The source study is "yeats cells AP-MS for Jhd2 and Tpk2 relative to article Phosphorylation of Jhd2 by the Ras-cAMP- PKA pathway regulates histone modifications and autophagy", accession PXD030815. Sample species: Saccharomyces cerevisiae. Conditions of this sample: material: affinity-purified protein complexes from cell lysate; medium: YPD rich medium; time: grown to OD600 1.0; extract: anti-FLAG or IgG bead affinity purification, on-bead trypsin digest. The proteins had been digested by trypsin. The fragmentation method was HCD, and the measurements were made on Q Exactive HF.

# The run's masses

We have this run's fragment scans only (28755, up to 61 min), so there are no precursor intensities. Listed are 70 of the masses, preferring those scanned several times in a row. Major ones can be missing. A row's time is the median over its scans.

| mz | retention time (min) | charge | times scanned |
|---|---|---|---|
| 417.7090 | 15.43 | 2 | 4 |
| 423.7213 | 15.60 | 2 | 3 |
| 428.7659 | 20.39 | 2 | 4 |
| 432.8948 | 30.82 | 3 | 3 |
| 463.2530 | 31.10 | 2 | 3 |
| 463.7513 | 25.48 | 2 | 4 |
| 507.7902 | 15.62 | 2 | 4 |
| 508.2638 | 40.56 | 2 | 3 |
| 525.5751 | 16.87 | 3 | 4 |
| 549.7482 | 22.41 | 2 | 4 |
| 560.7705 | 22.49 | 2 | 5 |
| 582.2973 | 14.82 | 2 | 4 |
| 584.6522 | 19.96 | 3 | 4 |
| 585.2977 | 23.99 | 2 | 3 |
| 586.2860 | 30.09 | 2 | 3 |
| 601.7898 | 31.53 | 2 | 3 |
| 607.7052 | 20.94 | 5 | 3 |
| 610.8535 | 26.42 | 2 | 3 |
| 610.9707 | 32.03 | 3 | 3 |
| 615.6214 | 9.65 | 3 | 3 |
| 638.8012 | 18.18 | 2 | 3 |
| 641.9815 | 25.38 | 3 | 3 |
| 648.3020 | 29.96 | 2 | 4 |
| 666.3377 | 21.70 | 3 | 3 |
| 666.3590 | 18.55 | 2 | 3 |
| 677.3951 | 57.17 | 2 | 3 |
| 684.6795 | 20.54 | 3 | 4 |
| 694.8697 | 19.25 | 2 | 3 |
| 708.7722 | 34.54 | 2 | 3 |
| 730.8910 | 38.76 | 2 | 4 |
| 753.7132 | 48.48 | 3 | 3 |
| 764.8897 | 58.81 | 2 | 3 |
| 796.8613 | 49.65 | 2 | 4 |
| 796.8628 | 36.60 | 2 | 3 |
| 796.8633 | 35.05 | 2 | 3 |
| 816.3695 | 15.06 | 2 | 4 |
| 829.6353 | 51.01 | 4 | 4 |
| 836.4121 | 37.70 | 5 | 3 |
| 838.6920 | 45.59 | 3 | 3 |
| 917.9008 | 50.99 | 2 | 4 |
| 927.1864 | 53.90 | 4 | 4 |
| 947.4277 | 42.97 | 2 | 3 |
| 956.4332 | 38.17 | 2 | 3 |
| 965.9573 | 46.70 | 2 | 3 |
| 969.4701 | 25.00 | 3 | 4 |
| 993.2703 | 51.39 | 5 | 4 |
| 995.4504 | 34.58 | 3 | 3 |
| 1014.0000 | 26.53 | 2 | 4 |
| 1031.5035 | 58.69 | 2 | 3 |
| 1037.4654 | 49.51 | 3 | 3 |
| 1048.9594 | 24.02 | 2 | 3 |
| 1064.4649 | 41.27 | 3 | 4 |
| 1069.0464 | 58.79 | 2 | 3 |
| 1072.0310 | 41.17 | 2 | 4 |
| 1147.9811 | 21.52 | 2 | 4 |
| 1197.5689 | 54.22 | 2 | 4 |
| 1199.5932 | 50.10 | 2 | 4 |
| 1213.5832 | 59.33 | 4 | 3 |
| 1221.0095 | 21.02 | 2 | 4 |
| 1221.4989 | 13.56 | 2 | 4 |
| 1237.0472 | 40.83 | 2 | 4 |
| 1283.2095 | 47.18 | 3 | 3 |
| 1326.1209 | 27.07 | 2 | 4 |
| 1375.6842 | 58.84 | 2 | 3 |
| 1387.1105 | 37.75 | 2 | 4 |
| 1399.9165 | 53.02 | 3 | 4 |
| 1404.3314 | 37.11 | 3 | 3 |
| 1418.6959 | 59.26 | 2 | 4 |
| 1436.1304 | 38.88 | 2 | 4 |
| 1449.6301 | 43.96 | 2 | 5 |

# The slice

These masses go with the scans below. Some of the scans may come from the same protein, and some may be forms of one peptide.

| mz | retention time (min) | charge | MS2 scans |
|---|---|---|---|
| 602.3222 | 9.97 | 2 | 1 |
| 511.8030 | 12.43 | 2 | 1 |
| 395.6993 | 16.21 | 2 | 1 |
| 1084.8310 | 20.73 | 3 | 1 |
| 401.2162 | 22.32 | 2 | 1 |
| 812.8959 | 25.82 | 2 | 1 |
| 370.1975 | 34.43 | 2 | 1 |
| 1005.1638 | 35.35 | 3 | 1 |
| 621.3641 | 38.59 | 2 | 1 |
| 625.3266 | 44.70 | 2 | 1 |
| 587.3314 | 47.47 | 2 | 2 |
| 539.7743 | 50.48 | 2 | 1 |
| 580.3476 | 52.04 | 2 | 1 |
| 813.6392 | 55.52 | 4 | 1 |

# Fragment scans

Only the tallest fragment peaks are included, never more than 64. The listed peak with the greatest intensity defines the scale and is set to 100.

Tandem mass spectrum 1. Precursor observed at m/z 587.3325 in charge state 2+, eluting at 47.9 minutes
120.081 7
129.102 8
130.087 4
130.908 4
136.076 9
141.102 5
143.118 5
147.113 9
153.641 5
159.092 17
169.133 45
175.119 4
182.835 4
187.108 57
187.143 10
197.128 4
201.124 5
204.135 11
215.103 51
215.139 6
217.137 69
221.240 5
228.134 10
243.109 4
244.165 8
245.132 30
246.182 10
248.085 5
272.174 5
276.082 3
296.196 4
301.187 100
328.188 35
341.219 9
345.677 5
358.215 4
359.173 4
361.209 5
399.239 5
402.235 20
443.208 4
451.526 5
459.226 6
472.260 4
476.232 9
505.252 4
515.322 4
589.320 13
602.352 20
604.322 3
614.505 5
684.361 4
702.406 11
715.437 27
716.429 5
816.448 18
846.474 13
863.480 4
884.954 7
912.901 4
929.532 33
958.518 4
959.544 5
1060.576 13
Proposed sequence: IMLNLIDDVK
Estimated probability: 99%
Other contenders: none in contention
From: 26S proteasome regulatory subunit RPN6 (RPN6, Q12377)
Fragment assignments: 217.137 is a2, 929.532 is y8, 245.132 is b2, 816.448 is y7, 589.320 is y5, 1060.576 is y9, 702.406 is y6, 246.182 is y2, 341.219 is internal-LNL, 147.113 is y1, 476.232 is y4, 129.102 is y1-H2O, 361.209 is y3, 130.087 is y1-NH3, 358.215 is b3, 472.260 is b4, 359.173 is internal-MLN

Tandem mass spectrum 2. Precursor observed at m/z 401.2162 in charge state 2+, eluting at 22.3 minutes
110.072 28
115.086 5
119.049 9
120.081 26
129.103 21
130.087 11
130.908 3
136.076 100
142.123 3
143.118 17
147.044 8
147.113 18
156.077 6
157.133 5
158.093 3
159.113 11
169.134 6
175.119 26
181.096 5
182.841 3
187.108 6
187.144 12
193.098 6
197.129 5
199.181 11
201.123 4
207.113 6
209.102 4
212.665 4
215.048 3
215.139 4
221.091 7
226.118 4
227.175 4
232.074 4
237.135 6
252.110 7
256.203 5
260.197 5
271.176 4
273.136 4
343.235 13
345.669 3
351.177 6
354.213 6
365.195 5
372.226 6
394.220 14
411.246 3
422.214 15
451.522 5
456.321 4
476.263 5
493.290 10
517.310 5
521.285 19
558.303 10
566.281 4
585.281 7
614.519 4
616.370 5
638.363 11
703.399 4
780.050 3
Proposed sequence: YGLNHVV
Estimated probability: 30%
Other contenders: none of these (70%)
From: Large ribosomal subunit protein eL8A (RPL8A, P17076) (or a close relative), if the peptide is right
Fragment assignments: 136.076 is imm Y, 110.072 is imm H, 422.214 is internal-GLNH, 638.363 is y6, 585.281 is b5, 221.091 is b2, 354.213 is y3, 193.098 is a2, 351.177 is internal-NHV, 365.195 is internal-LNH, 226.118 is y4-NH3^2

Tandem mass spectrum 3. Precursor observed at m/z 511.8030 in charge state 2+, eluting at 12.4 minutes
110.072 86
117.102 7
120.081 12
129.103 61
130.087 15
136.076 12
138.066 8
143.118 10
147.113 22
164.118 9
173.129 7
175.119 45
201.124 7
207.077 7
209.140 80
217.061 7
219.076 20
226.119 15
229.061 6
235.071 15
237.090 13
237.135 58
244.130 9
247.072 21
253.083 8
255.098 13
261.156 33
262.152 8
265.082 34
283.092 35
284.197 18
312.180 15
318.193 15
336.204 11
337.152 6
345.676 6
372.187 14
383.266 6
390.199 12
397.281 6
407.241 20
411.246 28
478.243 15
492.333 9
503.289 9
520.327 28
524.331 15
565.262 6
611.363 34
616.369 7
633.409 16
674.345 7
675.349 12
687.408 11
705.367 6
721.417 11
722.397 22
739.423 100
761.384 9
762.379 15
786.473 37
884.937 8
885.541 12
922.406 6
Proposed sequence: HVVALIENK
Estimated probability: 99%
Other contenders: none in contention
From: Large ribosomal subunit protein eL8A (RPL8A, P17076)
Fragment assignments: 110.072 is imm H, 209.140 is a2, 129.103 is y1-H2O, 237.135 is b2, 786.473 is y7, 261.156 is y2, 520.327 is b5, 147.113 is y1, 407.241 is b4, 284.197 is internal-VAL, 633.409 is b6, 318.193 is b3-H2O, 130.087 is y1-NH3, 372.187 is y3-H2O, 390.199 is y3, 885.541 is y8, 687.408 is y6, 336.204 is b3, 244.130 is y2-NH3, 492.333 is a5, 616.369 is y5, 383.266 is internal-VVAL, 397.281 is internal-VALI

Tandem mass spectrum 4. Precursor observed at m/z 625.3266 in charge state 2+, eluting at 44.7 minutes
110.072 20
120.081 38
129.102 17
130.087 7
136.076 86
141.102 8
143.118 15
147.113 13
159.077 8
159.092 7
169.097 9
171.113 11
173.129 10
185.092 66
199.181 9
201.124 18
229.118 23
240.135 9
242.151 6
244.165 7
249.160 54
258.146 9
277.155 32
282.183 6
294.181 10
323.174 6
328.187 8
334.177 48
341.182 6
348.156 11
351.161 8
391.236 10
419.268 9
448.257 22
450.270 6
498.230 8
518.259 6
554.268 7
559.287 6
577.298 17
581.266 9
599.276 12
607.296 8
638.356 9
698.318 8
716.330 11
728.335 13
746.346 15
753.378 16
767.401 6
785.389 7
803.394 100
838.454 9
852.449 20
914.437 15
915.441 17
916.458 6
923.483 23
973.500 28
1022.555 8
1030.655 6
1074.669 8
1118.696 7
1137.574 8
Proposed sequence: YLGIPEEGPFK
Estimated probability: 99%
Other contenders: none in contention
From: Adenosylhomocysteinase (SAH1, P39954)
Fragment assignments: 803.394 is y7, 136.076 is imm Y, 249.160 is a2, 334.177 is b3, 120.081 is imm F, 277.155 is b2, 973.500 is y9, 448.257 is y4, 129.102 is y1-H2O, 577.298 is y5, 143.118 is internal-LG-CO, 147.113 is y1, 171.113 is internal-LG, 391.236 is y3, 294.181 is y2, 785.389 is y7-H2O, 130.087 is y1-NH3, 559.287 is y5-H2O

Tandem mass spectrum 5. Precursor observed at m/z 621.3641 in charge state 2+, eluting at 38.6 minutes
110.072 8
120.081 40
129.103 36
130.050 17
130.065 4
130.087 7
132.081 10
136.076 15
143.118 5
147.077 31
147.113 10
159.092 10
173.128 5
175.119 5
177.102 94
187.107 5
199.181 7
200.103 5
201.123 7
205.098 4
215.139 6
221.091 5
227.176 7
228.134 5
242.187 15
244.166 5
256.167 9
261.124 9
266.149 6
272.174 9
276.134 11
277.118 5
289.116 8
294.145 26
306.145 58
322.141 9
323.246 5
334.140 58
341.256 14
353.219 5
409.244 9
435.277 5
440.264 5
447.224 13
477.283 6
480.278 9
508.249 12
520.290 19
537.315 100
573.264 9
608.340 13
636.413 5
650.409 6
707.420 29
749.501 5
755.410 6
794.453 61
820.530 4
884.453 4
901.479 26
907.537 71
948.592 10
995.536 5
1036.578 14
Proposed sequence: LKVPPTIAQFQ
Estimated probability: 99%
Other contenders: none in contention
From: Large ribosomal subunit protein eL8A (RPL8A, P17076) (or a close relative)
Fragment assignments: 120.081 is imm F, 147.077 is y1, 294.145 is y2, 901.479 is y8, 130.050 is y1-NH3, 242.187 is b2, 341.256 is b3, 276.134 is y2-H2O, 948.592 is b9, 277.118 is y2-NH3, 636.413 is b6, 323.246 is b3-H2O, 749.501 is b7, 820.530 is b8, 884.453 is y8-NH3

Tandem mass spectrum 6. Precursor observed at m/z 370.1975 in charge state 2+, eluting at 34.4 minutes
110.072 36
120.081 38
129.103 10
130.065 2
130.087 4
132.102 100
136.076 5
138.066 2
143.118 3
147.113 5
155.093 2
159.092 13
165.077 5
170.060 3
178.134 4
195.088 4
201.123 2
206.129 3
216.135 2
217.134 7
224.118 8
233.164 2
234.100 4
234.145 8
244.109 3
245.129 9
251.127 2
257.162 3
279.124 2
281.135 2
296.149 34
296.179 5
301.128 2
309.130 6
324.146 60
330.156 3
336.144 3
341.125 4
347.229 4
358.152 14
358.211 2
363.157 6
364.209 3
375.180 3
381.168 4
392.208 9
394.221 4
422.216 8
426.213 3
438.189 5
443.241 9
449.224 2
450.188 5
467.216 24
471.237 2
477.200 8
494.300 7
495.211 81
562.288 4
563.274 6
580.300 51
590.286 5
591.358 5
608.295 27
Proposed sequence: HWGGGIL
Estimated probability: 95%
Other contenders: none in contention
From: Large ribosomal subunit protein eL8A (RPL8A, P17076) (or a close relative)
Fragment assignments: 132.102 is y1, 495.211 is b5, 324.146 is b2, 580.300 is a6, 110.072 is imm H, 296.149 is a2, 608.295 is b6, 467.216 is a5, 358.152 is internal-WGGG, 159.092 is imm W, 477.200 is b5-H2O, 363.157 is b3-H2O, 590.286 is b6-H2O, 438.189 is b4, 381.168 is b3, 244.109 is internal-WG, 301.128 is internal-WGG

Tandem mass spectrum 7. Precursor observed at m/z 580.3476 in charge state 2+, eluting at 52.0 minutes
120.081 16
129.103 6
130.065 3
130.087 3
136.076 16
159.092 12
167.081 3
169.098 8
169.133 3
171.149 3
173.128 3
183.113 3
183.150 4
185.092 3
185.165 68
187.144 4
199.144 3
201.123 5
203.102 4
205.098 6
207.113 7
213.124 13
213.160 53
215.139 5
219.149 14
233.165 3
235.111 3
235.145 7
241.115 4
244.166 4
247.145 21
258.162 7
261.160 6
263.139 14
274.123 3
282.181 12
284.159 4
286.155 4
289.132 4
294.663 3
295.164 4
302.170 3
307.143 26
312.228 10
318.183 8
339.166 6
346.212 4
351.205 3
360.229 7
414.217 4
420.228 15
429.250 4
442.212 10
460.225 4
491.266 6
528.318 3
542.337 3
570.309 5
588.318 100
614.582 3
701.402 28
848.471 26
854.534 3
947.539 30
Proposed sequence: LVVFLPALC(+57.02)K
Estimated probability: 99%
Other contenders: none in contention
From: Large ribosomal subunit protein eL8A (RPL8A, P17076) (or a close relative)
Fragment assignments: 588.318 is y5, 185.165 is a2, 213.160 is b2, 947.539 is y8, 701.402 is y6, 307.143 is y2, 848.471 is y7, 247.145 is internal-VF, 120.081 is imm F, 420.228 is y3, 219.149 is internal-VF-CO, 282.181 is internal-LPA, 312.228 is b3, 442.212 is internal-PALC(+57.02), 169.098 is internal-PA, 360.229 is internal-VFL, 129.103 is y1-H2O, 261.160 is internal-FL, 491.266 is y4, 289.132 is y2-H2O, 429.250 is internal-FLPA, 346.212 is internal-VVF, 351.205 is y6^2, 130.087 is y1-NH3, 274.123 is internal-LC(+57.02), 233.165 is internal-FL-CO, 199.144 is internal-VV, 171.149 is internal-VV-CO, 294.663 is y5^2

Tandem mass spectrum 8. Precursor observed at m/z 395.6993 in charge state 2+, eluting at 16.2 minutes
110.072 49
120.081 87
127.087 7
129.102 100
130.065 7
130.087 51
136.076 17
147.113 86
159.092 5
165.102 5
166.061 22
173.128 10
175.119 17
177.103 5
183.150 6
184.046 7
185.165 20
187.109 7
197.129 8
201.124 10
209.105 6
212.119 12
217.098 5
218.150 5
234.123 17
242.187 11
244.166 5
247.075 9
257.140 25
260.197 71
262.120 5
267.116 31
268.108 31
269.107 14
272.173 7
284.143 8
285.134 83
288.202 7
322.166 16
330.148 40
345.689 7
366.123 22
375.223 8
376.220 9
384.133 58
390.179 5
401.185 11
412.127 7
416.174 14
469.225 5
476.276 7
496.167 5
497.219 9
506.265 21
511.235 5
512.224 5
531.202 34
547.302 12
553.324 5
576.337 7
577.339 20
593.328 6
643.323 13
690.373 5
Proposed sequence: QTGEDLK
Estimated probability: 85%
Other contenders: none of these (15%)
From: U3 small nucleolar RNA-associated protein 20 (UTP20, P35194)
Fragment assignments: 129.102 is y1-H2O, 147.113 is y1, 260.197 is y2, 130.087 is y1-NH3, 531.202 is b5, 416.174 is b4, 242.187 is y2-H2O, 375.223 is y3

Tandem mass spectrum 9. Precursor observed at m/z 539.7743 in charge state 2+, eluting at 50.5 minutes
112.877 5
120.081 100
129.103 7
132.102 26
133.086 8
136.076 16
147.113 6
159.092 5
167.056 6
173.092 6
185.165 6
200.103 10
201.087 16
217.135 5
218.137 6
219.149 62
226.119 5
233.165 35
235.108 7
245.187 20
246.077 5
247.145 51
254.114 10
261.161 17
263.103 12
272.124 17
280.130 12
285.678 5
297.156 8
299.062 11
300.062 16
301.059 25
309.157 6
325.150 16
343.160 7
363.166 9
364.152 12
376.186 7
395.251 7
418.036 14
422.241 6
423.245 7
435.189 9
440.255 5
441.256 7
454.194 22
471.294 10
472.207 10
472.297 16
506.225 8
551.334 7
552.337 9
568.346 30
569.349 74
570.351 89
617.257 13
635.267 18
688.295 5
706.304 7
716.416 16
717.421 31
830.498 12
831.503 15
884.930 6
Proposed sequence: EAAAEYAQLL
Estimated probability: 99%
Other contenders: none in contention
From: Small ribosomal subunit protein eS6A (RPS6A, P0CX37)
Fragment assignments: 132.102 is y1, 454.194 is b5-H2O, 245.187 is y2, 635.267 is b6, 272.124 is b3, 136.076 is imm Y, 325.150 is b4-H2O, 201.087 is b2, 617.257 is b6-H2O, 254.114 is b3-H2O, 472.207 is b5, 343.160 is b4, 706.304 is b7, 173.092 is a2, 688.295 is b7-H2O

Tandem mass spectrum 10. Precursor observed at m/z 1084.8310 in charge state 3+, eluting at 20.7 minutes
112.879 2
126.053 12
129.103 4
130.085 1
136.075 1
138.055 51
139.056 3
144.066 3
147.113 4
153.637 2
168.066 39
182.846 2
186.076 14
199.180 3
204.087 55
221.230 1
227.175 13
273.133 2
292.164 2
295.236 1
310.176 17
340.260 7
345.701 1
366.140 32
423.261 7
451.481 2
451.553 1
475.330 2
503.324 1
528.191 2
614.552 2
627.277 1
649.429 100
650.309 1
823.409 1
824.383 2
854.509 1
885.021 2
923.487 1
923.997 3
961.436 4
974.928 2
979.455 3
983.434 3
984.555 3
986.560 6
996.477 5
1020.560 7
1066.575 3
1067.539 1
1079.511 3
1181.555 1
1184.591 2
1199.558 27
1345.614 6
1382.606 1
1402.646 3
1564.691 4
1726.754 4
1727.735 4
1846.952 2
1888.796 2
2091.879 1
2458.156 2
Proposed sequence: no confident match

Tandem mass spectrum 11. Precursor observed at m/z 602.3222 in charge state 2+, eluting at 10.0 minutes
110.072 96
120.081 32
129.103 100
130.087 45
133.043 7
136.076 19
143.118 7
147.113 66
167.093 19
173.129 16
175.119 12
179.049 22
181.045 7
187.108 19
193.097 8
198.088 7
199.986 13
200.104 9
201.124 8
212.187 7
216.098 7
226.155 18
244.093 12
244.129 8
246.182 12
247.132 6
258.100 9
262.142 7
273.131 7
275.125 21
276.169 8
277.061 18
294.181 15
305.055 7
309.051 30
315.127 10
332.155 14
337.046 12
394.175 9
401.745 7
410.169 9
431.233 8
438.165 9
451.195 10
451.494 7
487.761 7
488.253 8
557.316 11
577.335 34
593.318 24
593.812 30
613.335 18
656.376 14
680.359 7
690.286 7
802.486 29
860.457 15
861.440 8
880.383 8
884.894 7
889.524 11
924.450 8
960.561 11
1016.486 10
Proposed sequence: QDASPKPYAVK
Estimated probability: 99%
Other contenders: none in contention
From: Large ribosomal subunit protein eL8A (RPL8A, P17076) (or a close relative)
Fragment assignments: 129.103 is y1-H2O, 147.113 is y1, 130.087 is y1-NH3, 577.335 is y5, 593.812 is precursor-NH3^2, 802.486 is y7, 593.318 is precursor-H2O^2, 136.076 is imm Y, 656.376 is internal-PKPYAV, 246.182 is y2, 244.093 is b2, 889.524 is y8, 960.561 is y9, 315.127 is b3, 431.233 is internal-PYAV, 216.098 is a2, 401.745 is y7^2

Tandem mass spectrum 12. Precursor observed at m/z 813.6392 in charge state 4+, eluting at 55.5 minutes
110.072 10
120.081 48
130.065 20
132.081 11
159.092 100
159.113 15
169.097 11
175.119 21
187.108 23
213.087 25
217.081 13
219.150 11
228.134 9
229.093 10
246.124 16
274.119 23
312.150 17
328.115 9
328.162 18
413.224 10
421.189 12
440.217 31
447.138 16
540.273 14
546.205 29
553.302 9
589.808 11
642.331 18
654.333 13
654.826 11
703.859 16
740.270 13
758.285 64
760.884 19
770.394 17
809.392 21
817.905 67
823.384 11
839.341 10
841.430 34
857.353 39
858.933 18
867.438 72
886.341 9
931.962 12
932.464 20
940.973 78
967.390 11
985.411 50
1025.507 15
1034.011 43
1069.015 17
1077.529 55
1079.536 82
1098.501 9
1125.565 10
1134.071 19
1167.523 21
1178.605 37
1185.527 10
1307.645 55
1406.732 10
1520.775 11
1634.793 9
Proposed sequence: VSEDDPDVQISWFVNNVEVHTAQTQTHR
Estimated probability: 99%
Other contenders: none in contention
Fragment assignments: 159.092 is imm W, 1079.536 is y9, 940.973 is y16^2, 867.438 is y15^2, 817.905 is y14^2, 758.285 is b7, 1077.529 is y18^2, 1307.645 is y11, 985.411 is b9, 120.081 is imm F, 1034.011 is y17^2, 857.353 is b8, 1178.605 is y10, 841.430 is y7, 440.217 is internal-PDVQ, 546.205 is b5, 213.087 is internal-DP, 187.108 is b2, 274.119 is internal-SW, 175.119 is y1, 809.392 is precursor-NH3^4, 1167.523 is b11-H2O, 932.464 is y16-NH3^2, 760.884 is y13^2, 1134.071 is y19^2, 858.933 is y15-NH3^2, 328.162 is internal-VNN, 642.331 is y5, 770.394 is y6, 1069.015 is y18-NH3^2, 703.859 is y12^2, 447.138 is internal-SEDD, 246.124 is internal-SW-CO, 159.113 is a2, 1025.507 is y17-NH3^2, 540.273 is y9^2, 217.081 is internal-SE, 740.270 is b7-H2O, 654.333 is y11^2, 421.189 is internal-SWF, 931.962 is y16-H2O^2, 967.390 is b9-H2O, 589.808 is y10^2, 169.097 is b2-H2O, 1520.775 is y13, 839.341 is b8-H2O, 229.093 is internal-NN, 1185.527 is b11, 1125.565 is y19-NH3^2, 110.072 is imm H, 1406.732 is y12, 413.224 is y3, 1098.501 is b10, 228.134 is internal-VQ, 553.302 is internal-PDVQI, 1634.793 is y14, 328.115 is internal-DDP

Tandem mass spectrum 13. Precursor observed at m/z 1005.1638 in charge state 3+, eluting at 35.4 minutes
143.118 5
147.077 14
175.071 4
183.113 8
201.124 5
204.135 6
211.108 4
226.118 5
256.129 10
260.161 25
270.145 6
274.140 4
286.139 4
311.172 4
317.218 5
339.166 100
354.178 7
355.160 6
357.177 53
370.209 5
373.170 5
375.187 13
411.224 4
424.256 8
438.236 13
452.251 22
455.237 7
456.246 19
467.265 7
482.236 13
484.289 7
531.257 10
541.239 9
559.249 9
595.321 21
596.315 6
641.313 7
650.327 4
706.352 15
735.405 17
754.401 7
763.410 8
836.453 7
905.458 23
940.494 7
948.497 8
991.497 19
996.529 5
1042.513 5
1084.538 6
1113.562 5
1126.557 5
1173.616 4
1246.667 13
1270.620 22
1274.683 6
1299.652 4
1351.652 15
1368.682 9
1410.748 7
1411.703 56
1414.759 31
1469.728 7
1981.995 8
Proposed sequence: no peptide assigned

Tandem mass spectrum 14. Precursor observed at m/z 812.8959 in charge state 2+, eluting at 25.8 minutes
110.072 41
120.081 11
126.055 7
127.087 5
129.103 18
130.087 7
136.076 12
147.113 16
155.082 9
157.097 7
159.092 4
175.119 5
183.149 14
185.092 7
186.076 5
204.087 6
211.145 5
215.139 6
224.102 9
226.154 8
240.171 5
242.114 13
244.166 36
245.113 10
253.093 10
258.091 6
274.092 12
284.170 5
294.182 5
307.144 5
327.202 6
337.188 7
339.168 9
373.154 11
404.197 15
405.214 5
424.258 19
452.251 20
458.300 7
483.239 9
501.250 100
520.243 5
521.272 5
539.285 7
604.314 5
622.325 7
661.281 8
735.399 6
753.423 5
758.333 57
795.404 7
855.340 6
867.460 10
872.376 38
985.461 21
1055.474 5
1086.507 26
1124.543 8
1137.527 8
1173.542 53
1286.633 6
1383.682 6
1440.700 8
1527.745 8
Proposed sequence: PSGPISTINPC(+57.02)PPC(+57.02)K
Estimated probability: 99%
Other contenders: none in contention
Fragment assignments: 501.250 is y4, 758.333 is y6, 1173.542 is y10, 872.376 is y7, 1086.507 is y9, 985.461 is y8, 452.251 is b5, 424.258 is a5, 129.103 is y1-H2O, 147.113 is y1, 404.197 is y3, 183.149 is internal-PI-CO, 242.114 is b3, 867.460 is b9, 155.082 is internal-GP, 224.102 is b3-H2O, 339.168 is b4, 483.239 is y4-H2O, 661.281 is y5, 1527.745 is y14, 1440.700 is y13, 1124.543 is b11, 130.087 is y1-NH3, 185.092 is b2, 622.325 is b7-H2O, 157.097 is a2, 539.285 is b6, 735.399 is b8-H2O, 1286.633 is y11, 215.139 is internal-TI, 1383.682 is y12, 258.091 is internal-PC(+57.02), 753.423 is b8, 521.272 is b6-H2O, 307.144 is y2, 127.087 is internal-GP-CO, 211.145 is internal-PI

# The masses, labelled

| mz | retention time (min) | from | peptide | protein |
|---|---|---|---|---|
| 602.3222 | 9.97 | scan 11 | QDASPKPYAVK | RPL8A (or a close relative) |
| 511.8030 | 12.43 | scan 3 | HVVALIENK | RPL8A |
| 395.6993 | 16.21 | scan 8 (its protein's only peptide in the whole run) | QTGEDLK | UTP20 (rests on one peptide) |
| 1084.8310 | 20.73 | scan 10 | no label | - |
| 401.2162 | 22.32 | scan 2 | YGLNHVV (only a guess) | RPL8A (or a close relative), if the peptide is right |
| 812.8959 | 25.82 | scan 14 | PSGPISTINPC(+57.02)PPC(+57.02)K | - |
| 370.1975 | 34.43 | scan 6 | HWGGGIL | RPL8A (or a close relative) |
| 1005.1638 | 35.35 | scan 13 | no label | - |
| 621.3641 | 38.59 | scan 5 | LKVPPTIAQFQ | RPL8A (or a close relative) |
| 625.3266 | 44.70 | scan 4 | YLGIPEEGPFK | SAH1 |
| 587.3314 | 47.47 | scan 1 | IMLNLIDDVK | RPN6 |
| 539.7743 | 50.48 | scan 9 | EAAAEYAQLL | RPS6A |
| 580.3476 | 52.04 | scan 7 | LVVFLPALC(+57.02)K | RPL8A (or a close relative) |
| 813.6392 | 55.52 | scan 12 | VSEDDPDVQISWFVNNVEVHTAQTQTHR | - |

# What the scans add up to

- Scans 3, 5, 6, 7 and 11: 5 peptides of Large ribosomal subunit protein eL8A (RPL8A, P17076). These scans cover residues 69-79, 123-133, 138-146, 162-171 and 232-238 of its 256 residues. 4 of the peptides could also come from a close relative. Scan 2 may belong here too.